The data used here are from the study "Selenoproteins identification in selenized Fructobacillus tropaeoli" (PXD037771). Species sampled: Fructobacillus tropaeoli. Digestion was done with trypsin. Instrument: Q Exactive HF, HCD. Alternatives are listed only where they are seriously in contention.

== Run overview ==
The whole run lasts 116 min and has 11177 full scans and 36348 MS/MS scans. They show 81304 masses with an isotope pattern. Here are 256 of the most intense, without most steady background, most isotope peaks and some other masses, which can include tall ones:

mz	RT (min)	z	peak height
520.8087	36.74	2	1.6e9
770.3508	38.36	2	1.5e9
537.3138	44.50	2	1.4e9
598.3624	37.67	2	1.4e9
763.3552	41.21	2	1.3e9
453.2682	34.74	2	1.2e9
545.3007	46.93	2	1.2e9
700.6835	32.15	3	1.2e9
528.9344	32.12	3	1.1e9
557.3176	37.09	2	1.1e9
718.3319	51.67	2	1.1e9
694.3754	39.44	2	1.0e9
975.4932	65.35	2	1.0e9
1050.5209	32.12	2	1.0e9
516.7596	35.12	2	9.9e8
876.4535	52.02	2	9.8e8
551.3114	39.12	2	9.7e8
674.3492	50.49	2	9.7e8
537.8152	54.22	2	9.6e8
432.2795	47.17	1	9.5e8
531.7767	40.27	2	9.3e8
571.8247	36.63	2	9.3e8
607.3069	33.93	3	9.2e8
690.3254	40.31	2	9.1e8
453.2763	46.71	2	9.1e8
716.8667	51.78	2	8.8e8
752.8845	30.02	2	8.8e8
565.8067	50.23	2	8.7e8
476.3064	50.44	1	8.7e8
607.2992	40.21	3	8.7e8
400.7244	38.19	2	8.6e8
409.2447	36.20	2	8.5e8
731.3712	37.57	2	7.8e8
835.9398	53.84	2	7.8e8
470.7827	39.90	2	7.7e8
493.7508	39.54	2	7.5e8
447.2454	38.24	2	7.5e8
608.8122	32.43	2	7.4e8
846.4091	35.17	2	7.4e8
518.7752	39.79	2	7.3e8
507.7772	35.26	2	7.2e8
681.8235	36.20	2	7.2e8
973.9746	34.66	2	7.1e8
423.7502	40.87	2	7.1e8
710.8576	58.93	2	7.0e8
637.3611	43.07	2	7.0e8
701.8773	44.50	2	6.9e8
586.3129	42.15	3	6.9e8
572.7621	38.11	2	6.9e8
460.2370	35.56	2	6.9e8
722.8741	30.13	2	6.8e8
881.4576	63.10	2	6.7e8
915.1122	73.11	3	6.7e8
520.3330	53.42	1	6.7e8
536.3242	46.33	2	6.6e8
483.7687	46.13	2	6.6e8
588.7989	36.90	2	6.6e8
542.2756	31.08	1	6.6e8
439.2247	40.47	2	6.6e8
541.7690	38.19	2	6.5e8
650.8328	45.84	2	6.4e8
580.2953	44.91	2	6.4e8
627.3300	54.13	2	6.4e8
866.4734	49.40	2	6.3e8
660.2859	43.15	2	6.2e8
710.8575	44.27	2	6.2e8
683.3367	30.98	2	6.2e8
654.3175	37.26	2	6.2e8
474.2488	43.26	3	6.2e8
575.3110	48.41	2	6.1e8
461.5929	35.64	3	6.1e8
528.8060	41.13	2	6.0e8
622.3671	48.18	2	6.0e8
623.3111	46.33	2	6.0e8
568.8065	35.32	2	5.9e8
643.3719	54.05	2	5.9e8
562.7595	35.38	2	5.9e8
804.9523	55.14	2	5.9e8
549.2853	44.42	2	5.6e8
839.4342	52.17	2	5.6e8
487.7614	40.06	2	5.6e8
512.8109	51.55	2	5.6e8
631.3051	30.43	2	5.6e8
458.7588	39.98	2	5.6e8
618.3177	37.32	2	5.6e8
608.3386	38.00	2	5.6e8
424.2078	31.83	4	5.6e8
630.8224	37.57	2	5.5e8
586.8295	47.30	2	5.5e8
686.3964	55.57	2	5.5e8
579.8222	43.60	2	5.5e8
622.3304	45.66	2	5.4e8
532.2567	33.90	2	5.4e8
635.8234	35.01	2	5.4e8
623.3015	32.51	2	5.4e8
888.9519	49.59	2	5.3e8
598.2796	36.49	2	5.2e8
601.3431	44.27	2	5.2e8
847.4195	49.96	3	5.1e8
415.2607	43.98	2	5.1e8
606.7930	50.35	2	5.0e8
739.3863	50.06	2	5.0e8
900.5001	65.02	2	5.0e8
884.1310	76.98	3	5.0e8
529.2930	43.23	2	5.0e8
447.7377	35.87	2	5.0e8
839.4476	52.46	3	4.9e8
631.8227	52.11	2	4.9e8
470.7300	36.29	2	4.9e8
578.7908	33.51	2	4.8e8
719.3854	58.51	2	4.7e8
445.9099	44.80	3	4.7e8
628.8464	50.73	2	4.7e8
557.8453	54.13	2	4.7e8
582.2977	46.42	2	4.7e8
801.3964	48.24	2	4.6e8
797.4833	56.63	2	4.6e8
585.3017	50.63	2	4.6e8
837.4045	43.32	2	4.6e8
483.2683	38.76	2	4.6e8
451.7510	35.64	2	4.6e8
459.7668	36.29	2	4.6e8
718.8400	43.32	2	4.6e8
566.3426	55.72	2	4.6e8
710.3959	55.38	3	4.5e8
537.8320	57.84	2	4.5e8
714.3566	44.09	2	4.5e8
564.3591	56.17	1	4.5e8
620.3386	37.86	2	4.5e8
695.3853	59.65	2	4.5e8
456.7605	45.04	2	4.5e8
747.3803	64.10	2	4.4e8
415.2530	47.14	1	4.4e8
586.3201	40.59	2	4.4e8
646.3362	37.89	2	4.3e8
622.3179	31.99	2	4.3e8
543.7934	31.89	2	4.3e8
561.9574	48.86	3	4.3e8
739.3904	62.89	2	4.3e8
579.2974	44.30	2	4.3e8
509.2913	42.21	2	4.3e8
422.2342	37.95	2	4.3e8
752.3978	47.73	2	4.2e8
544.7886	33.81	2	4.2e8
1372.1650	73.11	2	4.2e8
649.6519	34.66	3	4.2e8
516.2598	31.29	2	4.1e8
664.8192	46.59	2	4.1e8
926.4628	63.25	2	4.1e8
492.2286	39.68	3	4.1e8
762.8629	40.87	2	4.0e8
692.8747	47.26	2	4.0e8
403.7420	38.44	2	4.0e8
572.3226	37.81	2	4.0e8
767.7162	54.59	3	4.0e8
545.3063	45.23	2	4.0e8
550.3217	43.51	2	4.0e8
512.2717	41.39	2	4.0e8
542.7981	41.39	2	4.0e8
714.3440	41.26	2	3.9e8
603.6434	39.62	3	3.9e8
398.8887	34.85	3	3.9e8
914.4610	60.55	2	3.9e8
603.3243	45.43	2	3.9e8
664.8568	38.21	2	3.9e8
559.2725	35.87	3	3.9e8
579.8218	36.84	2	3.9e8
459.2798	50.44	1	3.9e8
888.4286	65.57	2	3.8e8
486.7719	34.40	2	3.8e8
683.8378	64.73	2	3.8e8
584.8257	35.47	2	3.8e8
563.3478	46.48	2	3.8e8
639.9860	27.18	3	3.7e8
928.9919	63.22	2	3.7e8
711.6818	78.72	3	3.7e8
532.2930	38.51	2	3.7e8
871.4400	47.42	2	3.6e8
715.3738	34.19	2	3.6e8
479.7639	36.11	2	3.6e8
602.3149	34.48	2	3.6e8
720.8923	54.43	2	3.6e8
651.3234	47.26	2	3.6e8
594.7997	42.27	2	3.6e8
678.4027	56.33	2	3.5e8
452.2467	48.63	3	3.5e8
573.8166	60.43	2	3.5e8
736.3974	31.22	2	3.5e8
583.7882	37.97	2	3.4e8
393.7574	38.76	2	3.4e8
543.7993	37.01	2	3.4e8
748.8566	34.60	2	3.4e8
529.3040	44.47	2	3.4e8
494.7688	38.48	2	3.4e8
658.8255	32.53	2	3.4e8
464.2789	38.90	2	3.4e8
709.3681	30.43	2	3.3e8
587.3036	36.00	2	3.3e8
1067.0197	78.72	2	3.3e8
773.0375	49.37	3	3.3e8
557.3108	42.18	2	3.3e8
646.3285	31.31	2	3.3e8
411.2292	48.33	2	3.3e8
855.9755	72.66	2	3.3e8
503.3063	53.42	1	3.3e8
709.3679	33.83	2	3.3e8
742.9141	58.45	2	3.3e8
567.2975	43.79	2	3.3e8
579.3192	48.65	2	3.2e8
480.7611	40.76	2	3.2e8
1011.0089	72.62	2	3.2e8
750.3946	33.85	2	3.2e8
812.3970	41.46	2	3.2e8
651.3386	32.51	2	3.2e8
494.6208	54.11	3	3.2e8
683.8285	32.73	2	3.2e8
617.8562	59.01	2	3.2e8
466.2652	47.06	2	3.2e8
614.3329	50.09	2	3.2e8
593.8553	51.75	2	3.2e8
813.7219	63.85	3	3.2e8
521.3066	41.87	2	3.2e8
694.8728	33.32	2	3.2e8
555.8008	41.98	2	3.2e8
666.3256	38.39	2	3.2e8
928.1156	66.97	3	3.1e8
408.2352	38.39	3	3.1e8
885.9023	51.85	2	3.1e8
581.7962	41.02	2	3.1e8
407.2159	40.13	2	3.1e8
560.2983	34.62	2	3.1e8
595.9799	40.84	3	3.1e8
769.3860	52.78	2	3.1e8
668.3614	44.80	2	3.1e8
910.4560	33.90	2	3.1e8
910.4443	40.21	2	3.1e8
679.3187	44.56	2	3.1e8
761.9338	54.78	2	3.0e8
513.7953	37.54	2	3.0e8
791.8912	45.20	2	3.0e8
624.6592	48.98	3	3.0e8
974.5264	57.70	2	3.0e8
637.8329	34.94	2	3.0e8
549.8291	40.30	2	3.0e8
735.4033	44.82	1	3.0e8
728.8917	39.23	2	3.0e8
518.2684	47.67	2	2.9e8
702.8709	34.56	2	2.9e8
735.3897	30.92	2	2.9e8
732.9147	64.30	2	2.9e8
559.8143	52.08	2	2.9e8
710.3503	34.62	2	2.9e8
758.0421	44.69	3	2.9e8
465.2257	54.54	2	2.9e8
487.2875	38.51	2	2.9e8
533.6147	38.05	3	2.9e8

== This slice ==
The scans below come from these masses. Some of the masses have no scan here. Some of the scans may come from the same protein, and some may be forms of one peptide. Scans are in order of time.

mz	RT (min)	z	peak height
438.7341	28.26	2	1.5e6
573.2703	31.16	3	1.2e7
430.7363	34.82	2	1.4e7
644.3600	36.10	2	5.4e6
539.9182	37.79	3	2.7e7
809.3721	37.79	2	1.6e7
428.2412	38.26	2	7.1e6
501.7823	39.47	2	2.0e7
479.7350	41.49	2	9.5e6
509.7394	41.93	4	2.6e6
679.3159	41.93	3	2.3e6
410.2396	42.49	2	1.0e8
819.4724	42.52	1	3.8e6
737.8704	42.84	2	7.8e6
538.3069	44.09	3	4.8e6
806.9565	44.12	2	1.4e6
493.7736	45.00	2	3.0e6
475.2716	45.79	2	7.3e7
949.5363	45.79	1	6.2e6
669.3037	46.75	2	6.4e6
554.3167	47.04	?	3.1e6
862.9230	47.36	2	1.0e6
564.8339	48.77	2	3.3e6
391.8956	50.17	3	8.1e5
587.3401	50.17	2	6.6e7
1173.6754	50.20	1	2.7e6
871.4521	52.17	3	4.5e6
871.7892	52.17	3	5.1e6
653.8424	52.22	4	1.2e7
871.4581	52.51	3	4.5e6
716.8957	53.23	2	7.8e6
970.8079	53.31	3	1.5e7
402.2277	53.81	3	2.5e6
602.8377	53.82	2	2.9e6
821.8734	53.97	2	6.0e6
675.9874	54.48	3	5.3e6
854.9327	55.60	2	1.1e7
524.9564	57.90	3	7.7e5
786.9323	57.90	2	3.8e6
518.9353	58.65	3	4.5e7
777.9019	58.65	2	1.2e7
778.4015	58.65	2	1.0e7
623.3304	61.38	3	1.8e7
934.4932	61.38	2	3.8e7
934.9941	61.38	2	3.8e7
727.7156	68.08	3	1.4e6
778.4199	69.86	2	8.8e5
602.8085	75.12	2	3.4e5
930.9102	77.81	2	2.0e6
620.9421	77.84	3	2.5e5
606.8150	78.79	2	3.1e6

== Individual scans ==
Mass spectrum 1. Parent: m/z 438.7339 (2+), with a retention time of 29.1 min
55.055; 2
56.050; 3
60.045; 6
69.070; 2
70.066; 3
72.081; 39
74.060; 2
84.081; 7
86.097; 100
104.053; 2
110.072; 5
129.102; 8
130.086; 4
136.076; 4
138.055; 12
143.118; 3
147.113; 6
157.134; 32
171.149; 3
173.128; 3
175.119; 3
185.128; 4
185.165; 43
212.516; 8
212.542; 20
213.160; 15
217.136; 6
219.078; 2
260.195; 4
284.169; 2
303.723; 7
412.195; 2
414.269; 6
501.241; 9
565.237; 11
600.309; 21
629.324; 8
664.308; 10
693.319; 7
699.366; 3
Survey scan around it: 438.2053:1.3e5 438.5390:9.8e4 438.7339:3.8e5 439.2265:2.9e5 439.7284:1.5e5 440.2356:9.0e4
Hits:
1) LVVGGM[Oxidation]ER, 90%
Protein: Lysine--tRNA ligase (lysS, A0ABN9YSJ0)
Fragment matches: 175.119 y1 +R; 565.237 y5; 664.308 y6 +V; 213.160 b2 +LV; 501.241 y5-CH4SO; 600.309 y6-CH4SO; 185.165 a2; 72.081 V immonium; 86.097 L/I immonium; 104.053 M immonium

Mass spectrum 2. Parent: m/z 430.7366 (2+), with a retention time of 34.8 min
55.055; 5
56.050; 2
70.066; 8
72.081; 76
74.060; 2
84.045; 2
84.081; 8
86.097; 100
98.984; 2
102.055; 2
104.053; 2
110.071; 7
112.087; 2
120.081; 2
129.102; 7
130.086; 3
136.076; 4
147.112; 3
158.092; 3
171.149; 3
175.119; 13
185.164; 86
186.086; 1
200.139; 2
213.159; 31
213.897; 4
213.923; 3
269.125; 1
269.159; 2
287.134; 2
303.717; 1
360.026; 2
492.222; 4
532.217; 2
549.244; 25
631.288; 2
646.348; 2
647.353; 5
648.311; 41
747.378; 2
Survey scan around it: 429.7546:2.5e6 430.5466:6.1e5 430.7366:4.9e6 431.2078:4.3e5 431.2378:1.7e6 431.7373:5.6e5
Compared with scan 1, the neutral mass is about 15.99 Da lighter. Recurring here: that scan's b2 and y1. Moved by the same mass: that scan's y5 to 549.244, y6 to 648.311.
Hits:
1) LVVGGMER, 99%
Protein: Lysine--tRNA ligase (lysS, A0ABN9YSJ0)
Fragment matches: 175.119 y1 +R; 492.222 y4 +GME; 549.244 y5 +G; 648.311 y6 +V; 747.378 y7 +V; 213.159 b2 +LV; 158.092 y1-NH3; 287.134 y2-NH3; 532.217 y5-NH3; 631.288 y6-NH3; 185.164 a2; 72.081 V immonium; 84.045 E-H2O immonium; 86.097 L/I immonium; 102.055 E immonium; 104.053 M immonium; 112.087 R-NH3 immonium

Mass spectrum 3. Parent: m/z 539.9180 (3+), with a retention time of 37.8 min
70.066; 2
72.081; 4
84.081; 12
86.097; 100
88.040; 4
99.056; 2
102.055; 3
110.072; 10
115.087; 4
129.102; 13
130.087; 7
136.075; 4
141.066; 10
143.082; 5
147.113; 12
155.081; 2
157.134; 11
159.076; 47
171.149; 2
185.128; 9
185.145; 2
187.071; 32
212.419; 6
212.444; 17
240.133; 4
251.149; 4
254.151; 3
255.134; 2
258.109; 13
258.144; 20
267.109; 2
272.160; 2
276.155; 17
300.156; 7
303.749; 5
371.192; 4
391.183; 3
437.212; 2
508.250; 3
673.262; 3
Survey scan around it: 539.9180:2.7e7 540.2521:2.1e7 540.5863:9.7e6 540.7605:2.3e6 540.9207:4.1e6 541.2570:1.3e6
Hits:
1) DALAADLHEQYDEK, 90%
Protein: Lysine--tRNA ligase (lysS, A0ABN9YSJ0)
Fragment matches: 147.113 y1 +K; 276.155 y2 +E; 391.183 y3 +D; 187.071 b2 +DA; 300.156 b3 +L; 371.192 b4 +A; 129.102 y1-H2O; 130.087 y1-NH3; 258.144 y2-H2O; 88.040 a1; 159.076 a2; 272.160 a3; 115.087 int AA-CO; 143.082 int AA; 157.134 int AL-CO; 185.128 int AL; 251.149 int LH; 258.109 int EQ; 267.109 int HE; 437.212 int ADLH; 508.250 int LHEQ; 84.081 K-NH3 immonium; 86.097 L/I immonium; 102.055 E immonium; 110.072 H immonium; 136.075 Y immonium

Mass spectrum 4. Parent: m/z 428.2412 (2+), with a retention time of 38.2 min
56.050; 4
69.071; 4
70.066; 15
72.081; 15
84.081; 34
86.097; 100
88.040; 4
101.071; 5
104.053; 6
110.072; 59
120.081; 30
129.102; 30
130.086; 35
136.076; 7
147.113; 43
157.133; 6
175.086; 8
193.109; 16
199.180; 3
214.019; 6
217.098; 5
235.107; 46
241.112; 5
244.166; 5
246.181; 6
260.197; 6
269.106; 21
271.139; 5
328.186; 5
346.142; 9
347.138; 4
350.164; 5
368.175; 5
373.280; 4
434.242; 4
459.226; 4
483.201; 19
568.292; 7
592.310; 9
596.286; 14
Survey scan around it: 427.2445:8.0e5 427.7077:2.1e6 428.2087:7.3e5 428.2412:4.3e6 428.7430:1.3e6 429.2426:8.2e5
Hits:
1) HMVDLIK, 99%
Protein: Lysine--tRNA ligase (lysS, A0ABN9YSJ0)
Fragment matches: 147.113 y1 +K; 260.197 y2 +I; 373.280 y3 +L; 269.106 b2 +HM; 368.175 b3 +V; 483.201 b4 +D; 596.286 b5 +L; 129.102 y1-H2O; 130.086 y1-NH3; 350.164 b3-H2O; 241.112 a2; 568.292 a5; 328.186 int VDL; 346.142 int MVD; 459.226 int MVDL; 72.081 V immonium; 84.081 K-NH3 immonium; 86.097 L/I immonium; 88.040 D immonium; 104.053 M immonium; 110.072 H immonium

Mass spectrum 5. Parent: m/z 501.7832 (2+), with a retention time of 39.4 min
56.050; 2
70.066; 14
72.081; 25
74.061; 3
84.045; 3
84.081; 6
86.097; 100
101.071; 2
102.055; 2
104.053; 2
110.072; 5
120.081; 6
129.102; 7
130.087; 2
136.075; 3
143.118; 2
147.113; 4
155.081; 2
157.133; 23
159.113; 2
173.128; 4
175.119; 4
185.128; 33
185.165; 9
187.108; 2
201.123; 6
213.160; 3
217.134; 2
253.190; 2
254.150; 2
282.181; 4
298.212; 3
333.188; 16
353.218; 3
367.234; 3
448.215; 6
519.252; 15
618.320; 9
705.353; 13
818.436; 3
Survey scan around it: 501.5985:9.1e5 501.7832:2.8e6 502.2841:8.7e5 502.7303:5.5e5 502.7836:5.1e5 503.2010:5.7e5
Hits:
1) LALSVADTGR, 99%
Protein: histidine kinase (hpk3, A0A3F3H303)
Fragment matches: 175.119 y1 +R; 333.188 y3 +TG; 448.215 y4 +D; 519.252 y5 +A; 618.320 y6 +V; 705.353 y7 +S; 818.436 y8 +L; 185.128 b2 +LA; 298.212 b3 +L; 367.234 b4-H2O; 157.133 a2; 159.113 int SV-CO; 173.128 int LS-CO; 187.108 int SV; 201.123 int LS; 72.081 V immonium; 74.061 T immonium; 86.097 L/I immonium

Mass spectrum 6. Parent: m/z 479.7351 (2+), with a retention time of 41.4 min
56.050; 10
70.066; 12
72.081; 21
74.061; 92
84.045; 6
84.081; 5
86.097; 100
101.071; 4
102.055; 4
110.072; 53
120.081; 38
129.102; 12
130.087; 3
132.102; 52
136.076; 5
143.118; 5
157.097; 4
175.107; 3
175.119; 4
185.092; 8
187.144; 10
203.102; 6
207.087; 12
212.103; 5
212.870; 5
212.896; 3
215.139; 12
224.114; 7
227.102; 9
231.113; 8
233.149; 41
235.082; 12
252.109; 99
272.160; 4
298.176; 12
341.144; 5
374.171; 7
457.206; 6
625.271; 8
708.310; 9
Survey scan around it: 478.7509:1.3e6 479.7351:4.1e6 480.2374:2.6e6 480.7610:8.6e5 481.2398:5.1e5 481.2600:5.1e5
Hits:
1) HNPEFTTL, 95%
Protein: Lysine--tRNA ligase (lysS, A0ABN9YSJ0)
Fragment matches: 132.102 y1 +L; 233.149 y2 +T; 252.109 b2 +HN; 625.271 b5 +PEF; 215.139 y2-H2O; 235.082 b2-NH3; 708.310 b6-H2O; 224.114 a2; 175.107 int TT-CO; 185.092 int TT-H2O; 203.102 int TT; 212.103 int NP; 227.102 int PE; 341.144 int NPE; 374.171 int PEF; 70.066 P immonium; 74.061 T immonium; 84.045 E-H2O immonium; 86.097 L/I immonium; 102.055 E immonium; 110.072 H immonium; 120.081 F immonium

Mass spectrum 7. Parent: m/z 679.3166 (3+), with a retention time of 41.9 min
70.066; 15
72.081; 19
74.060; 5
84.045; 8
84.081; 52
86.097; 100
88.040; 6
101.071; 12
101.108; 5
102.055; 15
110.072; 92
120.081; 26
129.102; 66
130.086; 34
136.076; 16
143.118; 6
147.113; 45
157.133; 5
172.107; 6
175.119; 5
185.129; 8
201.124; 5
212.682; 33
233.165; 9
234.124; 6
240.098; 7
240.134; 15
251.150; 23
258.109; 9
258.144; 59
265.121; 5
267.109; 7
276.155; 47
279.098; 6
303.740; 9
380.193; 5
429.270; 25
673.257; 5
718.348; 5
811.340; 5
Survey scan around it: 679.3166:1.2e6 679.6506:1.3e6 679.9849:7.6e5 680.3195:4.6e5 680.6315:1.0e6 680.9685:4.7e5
Against scan 3, this peptide measures about 418.20 Da heavier. The peaks in common include that scan's y1 and y2. Moved by the same mass: scan 3's b3 to 718.348 (b6 here).
Hits:
1) FDRDALAADLHEQYDEK, 90%
Protein: Lysine--tRNA ligase (lysS, A0ABN9YSJ0)
Fragment matches: 147.113 y1 +K; 74.060 y1++; 276.155 y2 +E; 811.340 y6; 718.348 b6; 129.102 y1-H2O; 130.086 y1-NH3; 258.144 y2-H2O; 157.133 int AL-CO; 185.129 int AL; 240.098 int EQ-H2O; 251.150 int LH; 258.109 int EQ; 267.109 int HE; 279.098 int YD; 380.193 int LHE; 84.045 E-H2O immonium; 84.081 K-NH3 immonium; 86.097 L/I immonium; 88.040 D immonium; 101.071 Q immonium; 101.108 K immonium; 102.055 E immonium; 110.072 H immonium; 120.081 F immonium; 136.076 Y immonium

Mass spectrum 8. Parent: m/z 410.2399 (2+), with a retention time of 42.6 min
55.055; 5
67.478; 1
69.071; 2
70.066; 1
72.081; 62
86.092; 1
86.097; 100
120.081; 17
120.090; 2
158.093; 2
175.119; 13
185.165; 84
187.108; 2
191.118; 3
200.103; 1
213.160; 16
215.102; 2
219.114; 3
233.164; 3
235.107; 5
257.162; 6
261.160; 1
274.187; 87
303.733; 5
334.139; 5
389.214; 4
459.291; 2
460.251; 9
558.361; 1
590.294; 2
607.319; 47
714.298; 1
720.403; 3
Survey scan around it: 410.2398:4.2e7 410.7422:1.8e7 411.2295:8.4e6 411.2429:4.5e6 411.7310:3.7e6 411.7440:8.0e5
Hits:
1) VIFADVR, 99%
Protein: Lysine--tRNA ligase (lysS, A0ABN9YSJ0)
Fragment matches: 175.119 y1 +R; 274.187 y2 +V; 389.214 y3 +D; 460.251 y4 +A; 607.319 y5 +F; 720.403 y6 +I; 213.160 b2 +VI; 158.093 y1-NH3; 257.162 y2-NH3; 590.294 y5-NH3; 185.165 a2; 187.108 int DV-CO; 191.118 int FA-CO; 215.102 int DV; 219.114 int FA; 233.164 int IF-CO; 261.160 int IF; 334.139 int FAD; 72.081 V immonium; 86.097 L/I immonium; 120.081 F immonium

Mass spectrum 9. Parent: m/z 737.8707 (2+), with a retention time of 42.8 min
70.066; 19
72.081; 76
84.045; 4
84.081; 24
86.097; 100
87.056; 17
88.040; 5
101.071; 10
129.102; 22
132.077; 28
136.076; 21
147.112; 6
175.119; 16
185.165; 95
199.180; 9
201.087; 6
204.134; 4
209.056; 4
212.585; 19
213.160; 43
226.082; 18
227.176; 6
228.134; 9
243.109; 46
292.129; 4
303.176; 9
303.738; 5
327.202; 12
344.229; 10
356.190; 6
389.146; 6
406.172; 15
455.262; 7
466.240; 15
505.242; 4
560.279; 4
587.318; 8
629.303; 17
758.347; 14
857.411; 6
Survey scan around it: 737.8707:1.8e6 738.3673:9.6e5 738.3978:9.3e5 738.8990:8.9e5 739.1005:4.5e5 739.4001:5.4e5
Hits:
1) VINQYVEYYQR, 99%
Protein: histidine kinase (hpk3, A0A3F3H303)
Fragment matches: 175.119 y1 +R; 303.176 y2 +Q; 466.240 y3 +Y; 629.303 y4 +Y; 758.347 y5 +E; 857.411 y6 +V; 213.160 b2 +VI; 327.202 b3 +N; 455.262 b4 +Q; 185.165 a2; 228.134 int IN; 243.109 int NQ; 292.129 int QY; 356.190 int INQ; 406.172 int NQY; 505.242 int NQYV; 72.081 V immonium; 84.045 E-H2O immonium; 86.097 L/I immonium; 87.056 N immonium; 101.071 Q immonium; 136.076 Y immonium

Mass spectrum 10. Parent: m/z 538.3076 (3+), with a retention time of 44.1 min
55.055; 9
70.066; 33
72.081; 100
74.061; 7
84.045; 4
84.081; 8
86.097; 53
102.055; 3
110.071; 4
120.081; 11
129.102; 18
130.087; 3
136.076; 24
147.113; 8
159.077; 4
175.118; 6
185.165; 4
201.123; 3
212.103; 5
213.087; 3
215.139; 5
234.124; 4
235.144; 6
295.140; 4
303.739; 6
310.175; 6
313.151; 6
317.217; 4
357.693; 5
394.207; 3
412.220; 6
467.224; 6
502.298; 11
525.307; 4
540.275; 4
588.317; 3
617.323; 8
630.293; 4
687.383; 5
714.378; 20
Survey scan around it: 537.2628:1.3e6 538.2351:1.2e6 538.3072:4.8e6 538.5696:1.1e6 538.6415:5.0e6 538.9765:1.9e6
Hits:
1) FKPNTVLVPDGQGLK, 99%
Protein: histidine kinase (hpk3, A0A3F3H303)
Fragment matches: 147.113 y1 +K; 74.061 y1++; 317.217 y3 +GL; 502.298 y5 +GQ; 617.323 y6 +D; 714.378 y7 +P; 357.693 y7++; 588.317 b5; 687.383 b6 +V; 129.102 y1-H2O; 130.087 y1-NH3; 201.123 int TV; 212.103 int PN; 213.087 int PD; 295.140 int PNT-H2O; 313.151 int PNT; 412.220 int PNTV; 525.307 int PNTVL; 70.066 P immonium; 72.081 V immonium; 84.045 Q-NH3 immonium; 84.081 K-NH3 immonium; 86.097 L/I immonium; 120.081 F immonium

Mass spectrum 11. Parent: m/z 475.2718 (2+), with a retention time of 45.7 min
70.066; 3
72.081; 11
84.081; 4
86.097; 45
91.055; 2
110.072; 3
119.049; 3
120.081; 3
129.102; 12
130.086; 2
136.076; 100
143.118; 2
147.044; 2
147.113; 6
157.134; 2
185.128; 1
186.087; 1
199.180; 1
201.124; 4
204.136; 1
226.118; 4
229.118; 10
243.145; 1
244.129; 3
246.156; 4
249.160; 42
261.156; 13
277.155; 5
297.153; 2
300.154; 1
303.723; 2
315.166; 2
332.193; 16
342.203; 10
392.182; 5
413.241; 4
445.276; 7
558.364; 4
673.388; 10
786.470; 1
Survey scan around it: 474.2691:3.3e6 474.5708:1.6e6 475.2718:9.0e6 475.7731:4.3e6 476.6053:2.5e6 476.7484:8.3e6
Hits:
1) YLDLIANK, 99%
Protein: Lysine--tRNA ligase (lysS, A0ABN9YSJ0)
Fragment matches: 147.113 y1 +K; 261.156 y2 +N; 332.193 y3 +A; 445.276 y4 +I; 558.364 y5 +L; 673.388 y6 +D; 786.470 y7 +L; 277.155 b2 +YL; 392.182 b3 +D; 129.102 y1-H2O; 130.086 y1-NH3; 243.145 y2-H2O; 244.129 y2-NH3; 315.166 y3-NH3; 249.160 a2; 157.134 int IA-CO; 185.128 int IA; 186.087 int AN; 201.124 int LD-CO; 229.118 int LD; 342.203 int LDL; 413.241 int DLIA; 84.081 K-NH3 immonium; 86.097 L/I immonium; 136.076 Y immonium

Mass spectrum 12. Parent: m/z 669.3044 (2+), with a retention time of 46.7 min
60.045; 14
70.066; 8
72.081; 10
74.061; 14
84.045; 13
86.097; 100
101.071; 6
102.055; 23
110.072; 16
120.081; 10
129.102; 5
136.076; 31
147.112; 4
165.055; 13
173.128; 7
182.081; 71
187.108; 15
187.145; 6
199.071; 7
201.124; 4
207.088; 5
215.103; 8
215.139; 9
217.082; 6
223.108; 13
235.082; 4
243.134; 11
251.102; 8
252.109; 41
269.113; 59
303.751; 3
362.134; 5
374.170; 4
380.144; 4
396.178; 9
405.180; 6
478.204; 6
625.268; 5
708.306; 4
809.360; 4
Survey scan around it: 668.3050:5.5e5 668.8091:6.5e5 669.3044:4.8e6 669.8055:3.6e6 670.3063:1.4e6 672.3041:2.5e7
Hits:
1) HNPEFTTLESY, 99%
Protein: Lysine--tRNA ligase (lysS, A0ABN9YSJ0)
Fragment matches: 182.081 y1 +Y; 269.113 y2 +S; 252.109 b2 +HN; 478.204 b4 +PE; 625.268 b5 +F; 251.102 y2-H2O; 380.144 y3-H2O; 235.082 b2-NH3; 708.306 b6-H2O; 809.360 b7-H2O; 405.180 b7-H2O++; 187.145 int TL-CO; 199.071 int ES-H2O; 215.139 int TL; 217.082 int ES; 243.134 int LE; 374.170 int PEF; 60.045 S immonium; 70.066 P immonium; 74.061 T immonium; 84.045 E-H2O immonium; 86.097 L/I immonium; 102.055 E immonium; 110.072 H immonium; 120.081 F immonium; 136.076 Y immonium

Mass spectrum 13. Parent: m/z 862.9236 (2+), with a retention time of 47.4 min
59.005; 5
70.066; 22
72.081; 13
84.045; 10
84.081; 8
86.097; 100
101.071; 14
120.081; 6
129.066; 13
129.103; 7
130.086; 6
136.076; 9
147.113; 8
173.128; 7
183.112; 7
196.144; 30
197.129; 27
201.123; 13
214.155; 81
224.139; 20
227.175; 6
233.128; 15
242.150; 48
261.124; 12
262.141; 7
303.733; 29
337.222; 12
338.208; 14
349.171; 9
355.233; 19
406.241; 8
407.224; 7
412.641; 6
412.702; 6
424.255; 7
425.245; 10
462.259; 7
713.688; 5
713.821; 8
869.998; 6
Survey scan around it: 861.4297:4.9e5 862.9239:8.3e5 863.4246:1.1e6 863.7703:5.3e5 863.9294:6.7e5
Hits:
1) QILSPYVEM[Oxidation]GEISDK, 90%
Protein: histidine kinase (hpk3, A0A3F3H303)
Fragment matches: 147.113 y1 +K; 262.141 y2 +D; 349.171 y3 +S; 462.259 y4 +I; 242.150 b2 +QI; 355.233 b3 +L; 129.103 y1-H2O; 130.086 y1-NH3; 224.139 b2-H2O; 337.222 b3-H2O; 338.208 b3-NH3; 424.255 b4-H2O; 101.071 a1; 214.155 a2; 173.128 int LS-CO; 183.112 int LS-H2O; 201.123 int LS; 227.175 int IL; 233.128 int PY-CO; 261.124 int PY; 70.066 P immonium; 72.081 V immonium; 84.045 E-H2O immonium; 84.081 K-NH3 immonium; 86.097 L/I immonium; 136.076 Y immonium

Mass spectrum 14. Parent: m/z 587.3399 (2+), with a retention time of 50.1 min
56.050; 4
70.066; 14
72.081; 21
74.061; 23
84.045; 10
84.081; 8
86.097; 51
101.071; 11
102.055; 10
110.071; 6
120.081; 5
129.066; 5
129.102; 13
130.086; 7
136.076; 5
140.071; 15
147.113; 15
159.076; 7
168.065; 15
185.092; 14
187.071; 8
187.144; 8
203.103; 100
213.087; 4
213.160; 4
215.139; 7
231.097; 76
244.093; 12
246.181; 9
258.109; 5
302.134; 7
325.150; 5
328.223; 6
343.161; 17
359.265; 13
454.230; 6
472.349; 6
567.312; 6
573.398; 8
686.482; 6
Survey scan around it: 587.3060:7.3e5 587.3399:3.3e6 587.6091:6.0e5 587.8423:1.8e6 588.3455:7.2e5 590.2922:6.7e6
Hits:
1) TEAGELTILVK, 99%
Protein: Lysine--tRNA ligase (lysS, A0ABN9YSJ0)
Fragment matches: 147.113 y1 +K; 246.181 y2 +V; 359.265 y3 +L; 472.349 y4 +I; 573.398 y5 +T; 686.482 y6 +L; 231.097 b2 +TE; 302.134 b3 +A; 129.102 y1-H2O; 130.086 y1-NH3; 213.087 b2-H2O; 74.061 a1; 203.103 a2; 101.071 int AG-CO; 129.066 int AG; 159.076 int GE-CO; 187.071 int GE; 187.144 int LT-CO; 213.160 int LV; 215.139 int LT; 258.109 int EAG; 328.223 int LTI; 72.081 V immonium; 84.045 E-H2O immonium; 84.081 K-NH3 immonium; 86.097 L/I immonium; 102.055 E immonium

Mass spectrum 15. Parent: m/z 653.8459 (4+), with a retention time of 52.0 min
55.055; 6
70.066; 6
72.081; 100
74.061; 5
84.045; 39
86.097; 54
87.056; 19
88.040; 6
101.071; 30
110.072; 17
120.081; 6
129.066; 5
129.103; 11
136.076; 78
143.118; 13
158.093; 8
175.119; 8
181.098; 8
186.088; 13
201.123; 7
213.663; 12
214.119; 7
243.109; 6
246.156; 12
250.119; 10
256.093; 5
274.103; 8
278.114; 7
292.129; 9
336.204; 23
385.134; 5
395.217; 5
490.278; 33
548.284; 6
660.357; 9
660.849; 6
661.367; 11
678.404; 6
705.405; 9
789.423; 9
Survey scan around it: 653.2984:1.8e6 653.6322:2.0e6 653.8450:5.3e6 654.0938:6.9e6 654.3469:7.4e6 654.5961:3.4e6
Hits:
1) VVHPDLQVNYQGTDIDLSKPFAR, 90%
Protein: Lysine--tRNA ligase (lysS, A0ABN9YSJ0)
Fragment matches: 175.119 y1 +R; 246.156 y2 +A; 490.278 y4 +PF; 705.405 y6 +SK; 660.357 y12++; 336.204 b3 +VVH; 548.284 b5 +PD; 661.367 b6 +L; 789.423 b7 +Q; 395.217 b7++; 158.093 y1-NH3; 186.088 int QG; 201.123 int LS; 214.119 int VN; 250.119 int NY-CO; 256.093 int GTD-H2O; 274.103 int GTD; 278.114 int NY; 292.129 int YQ; 70.066 P immonium; 72.081 V immonium; 74.061 T immonium; 84.045 Q-NH3 immonium; 86.097 L/I immonium; 87.056 N immonium; 88.040 D immonium; 101.071 Q immonium; 110.072 H immonium; 120.081 F immonium; 136.076 Y immonium

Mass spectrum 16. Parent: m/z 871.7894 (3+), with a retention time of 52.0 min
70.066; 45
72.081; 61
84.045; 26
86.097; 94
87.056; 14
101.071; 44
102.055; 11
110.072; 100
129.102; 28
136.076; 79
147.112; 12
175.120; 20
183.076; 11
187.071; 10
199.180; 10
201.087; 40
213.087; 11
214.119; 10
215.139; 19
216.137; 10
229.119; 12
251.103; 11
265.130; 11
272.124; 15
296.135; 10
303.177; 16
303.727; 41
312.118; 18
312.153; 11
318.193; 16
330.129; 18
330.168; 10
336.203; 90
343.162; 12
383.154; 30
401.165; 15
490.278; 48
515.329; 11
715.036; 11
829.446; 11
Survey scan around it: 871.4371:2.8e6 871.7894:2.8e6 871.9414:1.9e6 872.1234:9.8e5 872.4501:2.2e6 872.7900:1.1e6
Hits:
1) VVHPDLQVNYQGTDIDLSKPFAR at M+1, 50%
Protein: Lysine--tRNA ligase (lysS, A0ABN9YSJ0), if the peptide is right
Fragment matches: 175.120 y1 +R; 490.278 y4 +PFA; 336.203 b3 +VVH; 318.193 b3-H2O; 213.087 int PD; 214.119 int VN; 229.119 int DL; 312.153 int TDI-H2O; 330.168 int TDI; 70.066 P immonium; 72.081 V immonium; 84.045 Q-NH3 immonium; 86.097 L/I immonium; 87.056 N immonium; 101.071 Q immonium; 110.072 H immonium; 136.076 Y immonium

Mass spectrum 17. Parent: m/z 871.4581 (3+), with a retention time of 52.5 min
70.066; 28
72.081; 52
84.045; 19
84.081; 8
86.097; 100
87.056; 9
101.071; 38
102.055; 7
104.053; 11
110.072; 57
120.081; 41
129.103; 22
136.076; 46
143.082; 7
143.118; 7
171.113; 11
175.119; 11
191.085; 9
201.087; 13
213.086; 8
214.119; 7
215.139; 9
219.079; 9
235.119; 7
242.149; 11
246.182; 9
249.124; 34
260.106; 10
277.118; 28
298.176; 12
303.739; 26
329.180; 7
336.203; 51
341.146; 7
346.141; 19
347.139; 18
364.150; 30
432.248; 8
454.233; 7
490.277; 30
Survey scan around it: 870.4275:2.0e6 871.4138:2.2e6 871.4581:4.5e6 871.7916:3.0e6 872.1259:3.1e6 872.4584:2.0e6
Same neutral mass as scan 15, in a different charge state. Recurring here: that scan's b3, y1 and y4.
Hits:
1) VVHPDLQVNYQGTDIDLSKPFAR, 60%
Protein: Lysine--tRNA ligase (lysS, A0ABN9YSJ0), if the peptide is right
Fragment matches: 175.119 y1 +R; 490.277 y4 +PFA; 336.203 b3 +VVH; 213.086 int PD; 214.119 int VN; 235.119 int HP; 242.149 int LQ; 454.233 int PDLQ; 70.066 P immonium; 72.081 V immonium; 84.045 Q-NH3 immonium; 84.081 K-NH3 immonium; 86.097 L/I immonium; 87.056 N immonium; 101.071 Q immonium; 110.072 H immonium; 120.081 F immonium; 136.076 Y immonium

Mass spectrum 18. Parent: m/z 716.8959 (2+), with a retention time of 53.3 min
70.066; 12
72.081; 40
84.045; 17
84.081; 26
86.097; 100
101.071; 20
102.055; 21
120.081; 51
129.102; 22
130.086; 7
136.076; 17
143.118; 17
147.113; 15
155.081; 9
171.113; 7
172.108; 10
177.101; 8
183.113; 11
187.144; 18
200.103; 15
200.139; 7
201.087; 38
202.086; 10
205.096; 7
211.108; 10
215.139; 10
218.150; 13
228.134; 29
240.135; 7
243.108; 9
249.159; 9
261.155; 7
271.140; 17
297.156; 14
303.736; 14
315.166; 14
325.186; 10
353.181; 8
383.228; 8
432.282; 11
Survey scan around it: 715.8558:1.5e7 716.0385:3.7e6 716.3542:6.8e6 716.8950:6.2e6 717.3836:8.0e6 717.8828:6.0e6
Hits:
1) LNSLTNNMLTLAK, 85%
Protein: histidine kinase (hpk3, A0A3F3H303)
Fragment matches: 147.113 y1 +K; 218.150 y2 +A; 432.282 y4 +TL; 228.134 b2 +LN; 315.166 b3 +S; 129.102 y1-H2O; 130.086 y1-NH3; 211.108 b2-NH3; 297.156 b3-H2O; 200.139 a2; 84.081 K-NH3 immonium; 86.097 L/I immonium

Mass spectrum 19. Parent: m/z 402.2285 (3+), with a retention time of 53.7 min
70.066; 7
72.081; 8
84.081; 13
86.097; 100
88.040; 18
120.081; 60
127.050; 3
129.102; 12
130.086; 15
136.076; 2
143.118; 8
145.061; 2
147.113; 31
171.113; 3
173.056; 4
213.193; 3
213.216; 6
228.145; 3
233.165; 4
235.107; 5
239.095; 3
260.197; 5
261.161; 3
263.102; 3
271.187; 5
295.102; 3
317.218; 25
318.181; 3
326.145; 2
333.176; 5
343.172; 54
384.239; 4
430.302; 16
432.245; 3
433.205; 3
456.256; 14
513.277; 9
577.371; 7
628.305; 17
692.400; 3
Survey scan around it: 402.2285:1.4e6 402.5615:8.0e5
Hits:
1) RADLGDFLGIK, 99%
Protein: Lysine--tRNA ligase (lysS, A0ABN9YSJ0)
Fragment matches: 147.113 y1 +K; 260.197 y2 +I; 317.218 y3 +G; 430.302 y4 +L; 577.371 y5 +F; 692.400 y6 +D; 228.145 b2 +RA; 343.172 b3 +D; 456.256 b4 +L; 513.277 b5 +G; 628.305 b6 +D; 129.102 y1-H2O; 130.086 y1-NH3; 326.145 b3-NH3; 143.118 int LG-CO; 145.061 int GD-CO; 171.113 int LG; 173.056 int GD; 233.165 int FL-CO; 235.107 int DF-CO; 261.161 int FL; 263.102 int DF; 318.181 int FLG; 433.205 int LGDF; 84.081 K-NH3 immonium; 86.097 L/I immonium; 88.040 D immonium; 120.081 F immonium

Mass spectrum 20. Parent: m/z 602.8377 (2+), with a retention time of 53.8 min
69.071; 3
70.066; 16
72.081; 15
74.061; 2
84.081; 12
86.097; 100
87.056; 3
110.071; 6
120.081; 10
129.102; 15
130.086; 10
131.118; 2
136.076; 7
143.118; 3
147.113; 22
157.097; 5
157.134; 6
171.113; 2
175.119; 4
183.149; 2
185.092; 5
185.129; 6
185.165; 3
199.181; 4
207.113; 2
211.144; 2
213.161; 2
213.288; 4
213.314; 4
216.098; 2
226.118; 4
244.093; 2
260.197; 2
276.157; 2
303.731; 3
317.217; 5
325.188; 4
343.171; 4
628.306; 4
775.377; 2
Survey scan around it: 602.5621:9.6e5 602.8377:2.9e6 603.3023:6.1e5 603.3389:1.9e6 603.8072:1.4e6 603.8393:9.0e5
Same neutral mass as scan 19, in a different charge state and at about the same time. The peaks in common include that scan's b3, b6, y1, y2 and y3.
Hits:
1) RADLGDFLGIK, 99%
Protein: Lysine--tRNA ligase (lysS, A0ABN9YSJ0)
Fragment matches: 147.113 y1 +K; 260.197 y2 +I; 317.217 y3 +G; 343.171 b3 +RAD; 628.306 b6 +LGD; 775.377 b7 +F; 129.102 y1-H2O; 130.086 y1-NH3; 143.118 int LG-CO; 171.113 int LG; 84.081 K-NH3 immonium; 86.097 L/I immonium; 120.081 F immonium

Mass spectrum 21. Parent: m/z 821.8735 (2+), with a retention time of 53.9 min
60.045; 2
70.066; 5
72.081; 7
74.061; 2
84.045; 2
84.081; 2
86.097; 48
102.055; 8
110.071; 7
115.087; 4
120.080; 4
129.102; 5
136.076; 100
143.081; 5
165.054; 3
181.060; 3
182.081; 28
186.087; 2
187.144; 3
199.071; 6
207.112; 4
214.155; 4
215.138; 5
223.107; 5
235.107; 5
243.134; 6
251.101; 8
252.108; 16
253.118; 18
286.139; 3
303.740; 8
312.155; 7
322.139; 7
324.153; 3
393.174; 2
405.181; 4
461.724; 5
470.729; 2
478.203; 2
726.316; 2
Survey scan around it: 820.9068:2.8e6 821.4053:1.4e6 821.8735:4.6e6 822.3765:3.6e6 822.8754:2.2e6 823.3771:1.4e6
Relative to scan 12, the neutral mass is about 305.14 Da heavier. Shared peaks include scan 12's b2, b4 and y1.
Hits:
1) HNPEFTTLESYAAY, 99%
Protein: Lysine--tRNA ligase (lysS, A0ABN9YSJ0)
Fragment matches: 182.081 y1 +Y; 253.118 y2 +A; 324.153 y3 +A; 252.108 b2 +HN; 478.203 b4 +PE; 726.316 b6 +FT; 470.729 b8++ +TL; 235.107 y2-H2O; 405.181 b7-H2O++; 461.724 b8-H2O++; 115.087 int AA-CO; 143.081 int AA; 187.144 int TL-CO; 215.138 int TL; 223.107 int SY-CO; 243.134 int LE; 251.101 int SY; 322.139 int SYA; 393.174 int SYAA; 60.045 S immonium; 70.066 P immonium; 74.061 T immonium; 84.045 E-H2O immonium; 86.097 L/I immonium; 102.055 E immonium; 110.071 H immonium; 120.080 F immonium; 136.076 Y immonium

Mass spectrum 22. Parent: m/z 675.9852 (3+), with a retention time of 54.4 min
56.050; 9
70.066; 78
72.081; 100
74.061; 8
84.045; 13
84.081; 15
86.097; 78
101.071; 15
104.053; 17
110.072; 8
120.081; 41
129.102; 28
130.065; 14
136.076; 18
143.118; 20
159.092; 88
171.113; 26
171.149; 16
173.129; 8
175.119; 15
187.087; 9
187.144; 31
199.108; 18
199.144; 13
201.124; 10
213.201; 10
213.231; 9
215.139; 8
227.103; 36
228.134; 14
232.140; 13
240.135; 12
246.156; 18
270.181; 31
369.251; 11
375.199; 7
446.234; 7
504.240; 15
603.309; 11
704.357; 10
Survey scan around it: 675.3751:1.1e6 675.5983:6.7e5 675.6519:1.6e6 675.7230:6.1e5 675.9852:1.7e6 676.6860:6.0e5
Hits:
1) EKTGVDFWPEMTVEEAR at M+2, 85%
Protein: Lysine--tRNA ligase (lysS, A0ABN9YSJ0)
Fragment matches: 175.119 y1 +R; 246.156 y2 +A; 375.199 y3 +E; 504.240 y4 +E; 603.309 y5 +V; 704.357 y6 +T; 240.135 b2-H2O; 173.129 int TV-CO; 199.108 int PE-CO; 201.124 int TV; 227.103 int PE; 70.066 P immonium; 72.081 V immonium; 74.061 T immonium; 84.045 E-H2O immonium; 84.081 K-NH3 immonium; 104.053 M immonium; 120.081 F immonium; 159.092 W immonium

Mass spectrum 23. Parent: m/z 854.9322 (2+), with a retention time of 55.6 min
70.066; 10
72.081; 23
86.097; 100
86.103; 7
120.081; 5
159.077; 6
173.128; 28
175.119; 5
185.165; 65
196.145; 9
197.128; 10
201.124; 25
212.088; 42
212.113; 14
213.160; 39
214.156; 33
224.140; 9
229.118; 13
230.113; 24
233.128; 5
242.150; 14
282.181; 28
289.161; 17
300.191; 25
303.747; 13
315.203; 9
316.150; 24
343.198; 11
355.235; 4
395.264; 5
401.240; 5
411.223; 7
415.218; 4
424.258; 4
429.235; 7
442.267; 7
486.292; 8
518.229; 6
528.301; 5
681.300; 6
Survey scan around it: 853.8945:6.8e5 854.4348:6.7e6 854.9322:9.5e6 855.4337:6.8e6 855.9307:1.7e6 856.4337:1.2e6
Hits:
1) LVSIDIDGTLYNDNR at M+1, 85%
Protein: Hydrolase, HAD superfamily, Cof subfamily (FTRO_0080310, A0A3F3HCQ7)
Fragment matches: 175.119 y1 +R; 289.161 y2 +N; 518.229 y4 +ND; 681.300 y5 +Y; 213.160 b2 +LV; 300.191 b3 +S; 528.301 b5 +ID; 282.181 b3-H2O; 395.264 b4-H2O; 185.165 a2; 159.077 int GT; 173.128 int SI-CO; 201.124 int SI; 229.118 int ID; 316.150 int SID; 415.218 int VSID; 429.235 int SIDI; 72.081 V immonium; 86.097 L/I immonium

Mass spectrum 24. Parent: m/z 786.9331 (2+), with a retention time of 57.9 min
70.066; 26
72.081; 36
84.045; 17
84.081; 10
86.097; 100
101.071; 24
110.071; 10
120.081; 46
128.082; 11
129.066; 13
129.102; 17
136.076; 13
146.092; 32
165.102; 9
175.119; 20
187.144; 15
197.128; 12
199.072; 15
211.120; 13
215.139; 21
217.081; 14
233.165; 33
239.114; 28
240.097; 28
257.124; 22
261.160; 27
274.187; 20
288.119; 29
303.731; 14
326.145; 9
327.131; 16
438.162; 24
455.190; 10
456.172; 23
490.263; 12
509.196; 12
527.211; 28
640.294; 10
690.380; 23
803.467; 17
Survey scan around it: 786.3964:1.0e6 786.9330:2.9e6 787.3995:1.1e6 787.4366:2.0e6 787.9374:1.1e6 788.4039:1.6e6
Hits:
1) QQSEAIILSLSEVR, 90%
Protein: histidine kinase (hpk3, A0A3F3H303)
Fragment matches: 175.119 y1 +R; 274.187 y2 +V; 490.263 y4 +SE; 690.380 y6 +SL; 803.467 y7 +L; 257.124 b2 +QQ; 239.114 b2-H2O; 240.097 b2-NH3; 326.145 b3-H2O; 327.131 b3-NH3; 455.190 b4-H2O; 456.172 b4-NH3; 527.211 b5-NH3; 640.294 b6-NH3; 101.071 a1; 199.072 int SE-H2O; 217.081 int SE; 288.119 int SEA; 72.081 V immonium; 84.045 E-H2O immonium; 86.097 L/I immonium

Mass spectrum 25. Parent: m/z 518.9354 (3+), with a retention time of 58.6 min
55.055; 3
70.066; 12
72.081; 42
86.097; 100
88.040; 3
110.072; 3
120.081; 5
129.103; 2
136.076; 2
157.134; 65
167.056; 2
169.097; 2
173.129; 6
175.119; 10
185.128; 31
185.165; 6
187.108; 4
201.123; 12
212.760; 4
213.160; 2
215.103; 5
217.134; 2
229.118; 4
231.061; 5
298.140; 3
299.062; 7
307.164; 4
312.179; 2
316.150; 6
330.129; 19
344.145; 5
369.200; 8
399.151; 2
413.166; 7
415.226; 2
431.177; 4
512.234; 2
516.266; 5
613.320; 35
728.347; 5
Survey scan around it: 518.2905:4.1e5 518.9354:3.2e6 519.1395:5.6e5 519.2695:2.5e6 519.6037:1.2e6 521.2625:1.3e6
Hits:
1) ALVDDLSIDPFGHR, 99%
Protein: Lysine--tRNA ligase (lysS, A0ABN9YSJ0)
Fragment matches: 175.119 y1 +R; 312.179 y2 +H; 369.200 y3 +G; 516.266 y4 +F; 613.320 y5 +P; 307.164 y5++; 728.347 y6 +D; 185.128 b2 +AL; 157.134 a2; 173.129 int LS-CO; 185.165 int LV-CO; 187.108 int VD-CO; 201.123 int LS; 213.160 int LV; 215.103 int VD; 229.118 int DL; 231.061 int DD; 298.140 int DLS-H2O; 316.150 int DLS; 330.129 int VDD; 344.145 int DDL; 431.177 int DDLS; 70.066 P immonium; 72.081 V immonium; 86.097 L/I immonium; 88.040 D immonium; 110.072 H immonium; 120.081 F immonium

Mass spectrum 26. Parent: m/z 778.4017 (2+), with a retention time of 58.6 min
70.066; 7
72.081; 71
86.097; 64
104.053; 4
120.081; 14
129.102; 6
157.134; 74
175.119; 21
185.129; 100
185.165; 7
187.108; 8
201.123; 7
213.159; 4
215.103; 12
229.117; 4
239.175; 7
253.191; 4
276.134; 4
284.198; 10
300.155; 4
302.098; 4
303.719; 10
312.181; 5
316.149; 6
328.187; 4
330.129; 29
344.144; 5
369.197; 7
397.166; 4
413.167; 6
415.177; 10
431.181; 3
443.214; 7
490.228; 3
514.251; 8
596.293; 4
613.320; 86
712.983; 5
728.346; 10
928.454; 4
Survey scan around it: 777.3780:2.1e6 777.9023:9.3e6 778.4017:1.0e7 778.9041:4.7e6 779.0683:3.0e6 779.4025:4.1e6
Hits:
1) ALVDDLSIDPFGHR at M+1, 99%
Protein: Lysine--tRNA ligase (lysS, A0ABN9YSJ0)
Fragment matches: 175.119 y1 +R; 312.181 y2 +H; 369.197 y3 +G; 613.320 y5 +PF; 728.346 y6 +D; 928.454 y8 +SI; 185.129 b2 +AL; 284.198 b3 +V; 514.251 b5 +DD; 596.293 y5-NH3; 157.134 a2; 185.165 int LV-CO; 187.108 int VD-CO; 201.123 int LS; 213.159 int LV; 215.103 int VD; 229.117 int DL; 316.149 int DLS; 328.187 int LVD; 330.129 int VDD; 344.144 int DDL; 443.214 int LVDD; 70.066 P immonium; 72.081 V immonium; 86.097 L/I immonium; 120.081 F immonium

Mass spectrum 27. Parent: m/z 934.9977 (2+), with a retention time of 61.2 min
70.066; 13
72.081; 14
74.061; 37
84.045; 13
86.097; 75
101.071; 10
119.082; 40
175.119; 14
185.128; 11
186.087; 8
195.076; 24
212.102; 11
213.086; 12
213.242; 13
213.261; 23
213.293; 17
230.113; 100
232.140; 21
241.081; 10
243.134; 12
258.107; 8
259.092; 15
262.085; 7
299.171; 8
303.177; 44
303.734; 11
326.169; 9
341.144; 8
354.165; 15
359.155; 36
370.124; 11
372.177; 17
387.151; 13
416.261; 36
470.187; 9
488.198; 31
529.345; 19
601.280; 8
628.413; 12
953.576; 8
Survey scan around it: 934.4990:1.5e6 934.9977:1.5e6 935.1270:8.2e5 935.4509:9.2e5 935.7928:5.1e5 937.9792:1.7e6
Hits:
1) TQEELEANPVEVIIAGR at M+1, 99%
Protein: Lysine--tRNA ligase (lysS, A0ABN9YSJ0)
Fragment matches: 175.119 y1 +R; 232.140 y2 +G; 303.177 y3 +A; 416.261 y4 +I; 529.345 y5 +I; 628.413 y6 +V; 953.576 y9 +PVE; 230.113 b2 +TQ; 359.155 b3 +E; 488.198 b4 +E; 601.280 b5 +L; 212.102 b2-H2O; 213.086 b2-NH3; 341.144 b3-H2O; 470.187 b4-H2O; 74.061 a1; 185.128 int IA; 186.087 int AN; 241.081 int EE-H2O; 243.134 int EL; 258.107 int QE; 259.092 int EE; 326.169 int PVE; 354.165 int EEL-H2O; 372.177 int EEL; 387.151 int QEE; 70.066 P immonium; 72.081 V immonium; 84.045 E-H2O immonium; 86.097 L/I immonium; 101.071 Q immonium

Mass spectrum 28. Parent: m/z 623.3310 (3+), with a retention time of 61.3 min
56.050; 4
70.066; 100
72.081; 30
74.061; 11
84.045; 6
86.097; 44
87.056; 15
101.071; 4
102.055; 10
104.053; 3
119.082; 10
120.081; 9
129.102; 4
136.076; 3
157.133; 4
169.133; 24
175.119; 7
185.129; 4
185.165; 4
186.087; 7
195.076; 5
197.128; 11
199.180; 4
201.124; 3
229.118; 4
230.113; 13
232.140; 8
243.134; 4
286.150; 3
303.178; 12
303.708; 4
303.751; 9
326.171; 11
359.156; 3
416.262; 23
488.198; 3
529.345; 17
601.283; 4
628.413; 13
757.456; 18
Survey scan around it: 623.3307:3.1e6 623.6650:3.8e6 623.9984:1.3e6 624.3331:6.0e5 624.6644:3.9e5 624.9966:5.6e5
Hits:
1) TQEELEANPVEVIIAGR, 99%
Protein: Lysine--tRNA ligase (lysS, A0ABN9YSJ0)
Fragment matches: 175.119 y1 +R; 232.140 y2 +G; 303.178 y3 +A; 416.262 y4 +I; 529.345 y5 +I; 628.413 y6 +V; 757.456 y7 +E; 230.113 b2 +TQ; 359.156 b3 +E; 488.198 b4 +E; 601.283 b5 +L; 286.150 y3-NH3; 74.061 a1; 157.133 int IA-CO; 169.133 int PV-CO; 185.129 int IA; 186.087 int AN; 197.128 int PV; 201.124 int VE-CO; 229.118 int VE; 243.134 int EL; 326.171 int PVE; 70.066 P immonium; 72.081 V immonium; 84.045 E-H2O immonium; 86.097 L/I immonium; 87.056 N immonium; 101.071 Q immonium; 102.055 E immonium

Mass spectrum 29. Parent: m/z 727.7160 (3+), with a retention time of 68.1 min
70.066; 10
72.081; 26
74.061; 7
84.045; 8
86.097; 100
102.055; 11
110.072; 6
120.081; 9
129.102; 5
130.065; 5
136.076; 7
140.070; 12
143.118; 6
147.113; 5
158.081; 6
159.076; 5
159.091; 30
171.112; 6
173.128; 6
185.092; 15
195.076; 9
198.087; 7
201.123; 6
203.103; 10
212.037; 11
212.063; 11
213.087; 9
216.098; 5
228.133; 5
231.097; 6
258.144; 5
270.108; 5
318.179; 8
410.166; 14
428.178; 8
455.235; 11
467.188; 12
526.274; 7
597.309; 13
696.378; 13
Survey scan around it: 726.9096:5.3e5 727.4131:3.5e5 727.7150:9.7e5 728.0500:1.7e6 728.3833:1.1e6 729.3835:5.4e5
Hits:
1) ETGGTGLGLSIAEWIVAAHNGK, 90%
Protein: histidine kinase (hpk3, A0A3F3H303)
Fragment matches: 147.113 y1 +K; 74.061 y1++; 318.179 y3 +NG; 455.235 y4 +H; 526.274 y5 +A; 597.309 y6 +A; 696.378 y7 +V; 231.097 b2 +ET; 129.102 y1-H2O; 213.087 b2-H2O; 270.108 b3-H2O; 428.178 b5-H2O; 102.055 a1; 203.103 a2; 143.118 int GL-CO; 159.076 int TG; 171.112 int GL; 173.128 int LS-CO; 198.087 int TGG-H2O; 201.123 int LS; 216.098 int TGG; 228.133 int GLG; 258.144 int GLS; 72.081 V immonium; 84.045 E-H2O immonium; 86.097 L/I immonium; 110.072 H immonium; 159.091 W immonium

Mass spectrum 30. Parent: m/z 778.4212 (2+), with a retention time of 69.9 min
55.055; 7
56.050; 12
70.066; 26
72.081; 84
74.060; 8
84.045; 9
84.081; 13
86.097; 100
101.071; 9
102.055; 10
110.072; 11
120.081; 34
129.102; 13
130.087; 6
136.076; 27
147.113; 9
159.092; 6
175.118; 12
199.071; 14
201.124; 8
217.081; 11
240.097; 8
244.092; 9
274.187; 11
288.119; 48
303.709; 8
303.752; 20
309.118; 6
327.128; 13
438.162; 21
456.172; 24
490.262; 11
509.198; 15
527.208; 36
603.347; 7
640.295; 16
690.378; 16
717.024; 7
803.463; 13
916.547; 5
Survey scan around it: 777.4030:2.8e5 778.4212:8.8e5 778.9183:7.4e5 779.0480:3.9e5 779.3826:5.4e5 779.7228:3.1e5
Against scan 24, the neutral mass is about 17.02 Da lighter. The peaks in common include scan 24's y1, y2, y4, y6 and y7. Shifted by that mass: scan 24's b2 to 240.097.
Hits:
1) [Gln->pyro-Glu]-QQSEAIILSLSEVR, 99%
Protein: histidine kinase (hpk3, A0A3F3H303)
Fragment matches: 175.118 y1 +R; 274.187 y2 +V; 490.262 y4 +SE; 603.347 y5 +L; 690.378 y6 +S; 803.463 y7 +L; 916.547 y8 +I; 240.097 b2 +[Gln->pyro-Glu]-QQ; 327.128 b3 +S; 456.172 b4 +E; 527.208 b5 +A; 640.295 b6 +I; 309.118 b3-H2O; 438.162 b4-H2O; 509.198 b5-H2O; 84.045 a1; 199.071 int SE-H2O; 201.124 int LS; 217.081 int SE; 288.119 int SEA; 72.081 V immonium; 86.097 L/I immonium; 101.071 Q immonium; 102.055 E immonium

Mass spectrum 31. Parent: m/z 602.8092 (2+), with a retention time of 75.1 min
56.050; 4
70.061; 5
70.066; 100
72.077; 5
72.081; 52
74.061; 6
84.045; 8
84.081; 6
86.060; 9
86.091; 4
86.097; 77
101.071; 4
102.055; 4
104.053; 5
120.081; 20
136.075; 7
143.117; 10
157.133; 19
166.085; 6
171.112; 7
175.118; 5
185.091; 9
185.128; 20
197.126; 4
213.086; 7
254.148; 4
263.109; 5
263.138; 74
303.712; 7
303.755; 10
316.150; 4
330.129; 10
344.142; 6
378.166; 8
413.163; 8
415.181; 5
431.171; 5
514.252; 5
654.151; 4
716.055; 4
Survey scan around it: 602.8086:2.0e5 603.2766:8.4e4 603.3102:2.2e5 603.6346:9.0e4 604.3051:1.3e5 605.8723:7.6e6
Relative to scan 25, the neutral mass is about 350.18 Da lighter. Recurring here: that scan's b2. Shifted by that mass: scan 25's y4 to 166.085 (y1 here), y5 to 263.138 (y2 here), y6 to 378.166 (y3 here).
Hits:
1) ALVDDLSIDPF, 99%
Protein: Lysine--tRNA ligase (lysS, A0ABN9YSJ0)
Fragment matches: 166.085 y1 +F; 263.138 y2 +P; 378.166 y3 +D; 185.128 b2 +AL; 514.252 b5 +VDD; 157.133 a2; 185.091 int DP-CO; 213.086 int DP; 316.150 int DLS; 330.129 int VDD; 344.142 int DDL; 70.066 P immonium; 72.081 V immonium; 86.097 L/I immonium; 120.081 F immonium

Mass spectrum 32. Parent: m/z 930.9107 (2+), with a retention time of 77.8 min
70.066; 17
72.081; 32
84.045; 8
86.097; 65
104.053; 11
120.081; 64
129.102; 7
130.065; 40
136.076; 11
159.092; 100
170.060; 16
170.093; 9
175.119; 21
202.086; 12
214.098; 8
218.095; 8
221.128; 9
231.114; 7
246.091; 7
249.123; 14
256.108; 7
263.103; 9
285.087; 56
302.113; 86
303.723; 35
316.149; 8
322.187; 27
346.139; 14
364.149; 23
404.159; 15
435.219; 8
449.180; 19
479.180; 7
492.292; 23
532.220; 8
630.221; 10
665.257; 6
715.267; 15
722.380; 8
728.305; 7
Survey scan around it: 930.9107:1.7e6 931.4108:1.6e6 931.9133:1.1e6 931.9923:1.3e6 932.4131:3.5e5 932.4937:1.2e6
Hits:
1) WDFTDVMDETEGIFR, 99%
Protein: Lysine--tRNA ligase (lysS, A0ABN9YSJ0)
Fragment matches: 175.119 y1 +R; 322.187 y2 +F; 492.292 y4 +GI; 722.380 y6 +TE; 302.113 b2 +WD; 449.180 b3 +F; 665.257 b5 +TD; 532.220 b4-H2O; 221.128 int FT-CO; 231.114 int VM; 249.123 int FT; 263.103 int DF; 316.149 int TDV; 346.139 int DVM; 364.149 int DFT; 479.180 int DFTD; 72.081 V immonium; 84.045 E-H2O immonium; 86.097 L/I immonium; 104.053 M immonium; 120.081 F immonium; 159.092 W immonium

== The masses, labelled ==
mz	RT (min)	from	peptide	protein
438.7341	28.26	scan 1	LVVGGM[Oxidation]ER	lysS
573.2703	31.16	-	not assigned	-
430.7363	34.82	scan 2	LVVGGMER	lysS
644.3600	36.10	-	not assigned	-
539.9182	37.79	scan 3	DALAADLHEQYDEK	lysS
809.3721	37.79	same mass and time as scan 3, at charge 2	DALAADLHEQYDEK	lysS
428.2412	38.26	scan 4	HMVDLIK	lysS
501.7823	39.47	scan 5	LALSVADTGR	hpk3
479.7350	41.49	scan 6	HNPEFTTL	lysS
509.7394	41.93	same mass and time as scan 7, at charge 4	FDRDALAADLHEQYDEK	lysS
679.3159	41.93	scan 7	FDRDALAADLHEQYDEK	lysS
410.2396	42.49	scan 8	VIFADVR	lysS
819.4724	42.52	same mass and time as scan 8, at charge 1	VIFADVR	lysS
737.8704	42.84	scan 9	VINQYVEYYQR	hpk3
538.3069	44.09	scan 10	FKPNTVLVPDGQGLK	hpk3
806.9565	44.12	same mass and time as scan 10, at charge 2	FKPNTVLVPDGQGLK	hpk3
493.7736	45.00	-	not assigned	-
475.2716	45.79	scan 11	YLDLIANK	lysS
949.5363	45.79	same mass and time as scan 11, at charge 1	YLDLIANK	lysS
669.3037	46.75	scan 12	HNPEFTTLESY	lysS
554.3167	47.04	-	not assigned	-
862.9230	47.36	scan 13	QILSPYVEM[Oxidation]GEISDK	hpk3
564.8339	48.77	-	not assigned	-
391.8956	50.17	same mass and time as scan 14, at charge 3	TEAGELTILVK	lysS
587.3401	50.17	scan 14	TEAGELTILVK	lysS
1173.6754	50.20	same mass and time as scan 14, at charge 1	TEAGELTILVK	lysS
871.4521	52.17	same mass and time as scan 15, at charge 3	VVHPDLQVNYQGTDIDLSKPFAR	lysS
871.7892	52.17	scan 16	VVHPDLQVNYQGTDIDLSKPFAR at M+1 (uncertain)	lysS, if the peptide is right
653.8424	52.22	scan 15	VVHPDLQVNYQGTDIDLSKPFAR	lysS
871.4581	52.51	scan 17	VVHPDLQVNYQGTDIDLSKPFAR (uncertain)	lysS, if the peptide is right
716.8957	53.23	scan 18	LNSLTNNMLTLAK	hpk3
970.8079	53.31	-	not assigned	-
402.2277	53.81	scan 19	RADLGDFLGIK	lysS
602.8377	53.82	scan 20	RADLGDFLGIK	lysS
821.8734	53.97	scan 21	HNPEFTTLESYAAY	lysS
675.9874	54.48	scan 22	EKTGVDFWPEMTVEEAR at M+2	lysS
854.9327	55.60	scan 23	LVSIDIDGTLYNDNR at M+1	Hydrolase, HAD superfamily, Cof subfamily (A0A3F3HCQ7)
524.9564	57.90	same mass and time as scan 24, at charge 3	QQSEAIILSLSEVR	hpk3
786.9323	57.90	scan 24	QQSEAIILSLSEVR	hpk3
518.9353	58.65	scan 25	ALVDDLSIDPFGHR	lysS
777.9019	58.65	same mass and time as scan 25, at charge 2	ALVDDLSIDPFGHR	lysS
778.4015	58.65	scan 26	ALVDDLSIDPFGHR at M+1	lysS
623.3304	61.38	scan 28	TQEELEANPVEVIIAGR	lysS
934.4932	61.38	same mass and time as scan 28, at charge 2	TQEELEANPVEVIIAGR	lysS
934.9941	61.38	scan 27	TQEELEANPVEVIIAGR at M+1	lysS
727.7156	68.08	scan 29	ETGGTGLGLSIAEWIVAAHNGK	hpk3
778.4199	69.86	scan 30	[Gln->pyro-Glu]-QQSEAIILSLSEVR	hpk3
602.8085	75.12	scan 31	ALVDDLSIDPF	lysS
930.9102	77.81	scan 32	WDFTDVMDETEGIFR	lysS
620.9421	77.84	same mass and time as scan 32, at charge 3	WDFTDVMDETEGIFR	lysS
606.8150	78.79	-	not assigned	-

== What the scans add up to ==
- Scans 1, 2, 3, 4, 6, 7, 8, 11, 12, 14, 15, 19, 20, 21, 22, 25, 26, 27, 28, 31 and 32: 17 peptides of Lysine--tRNA ligase (lysS, A0ABN9YSJ0). These scans cover residues 20-67, 77-83, 107-117, 123-133, 163-170, 239-246, 263-291, 296-318 and 320-343 of its 495 residues. Scans 16 and 17 may belong here too.
- Scans 5, 9, 10, 13, 18, 24, 29 and 30: 7 peptides of histidine kinase (hpk3, A0A3F3H303). These scans cover residues 47-57, 145-159, 252-265, 267-279, 300-314, 365-374 and 398-419 of its 438 residues.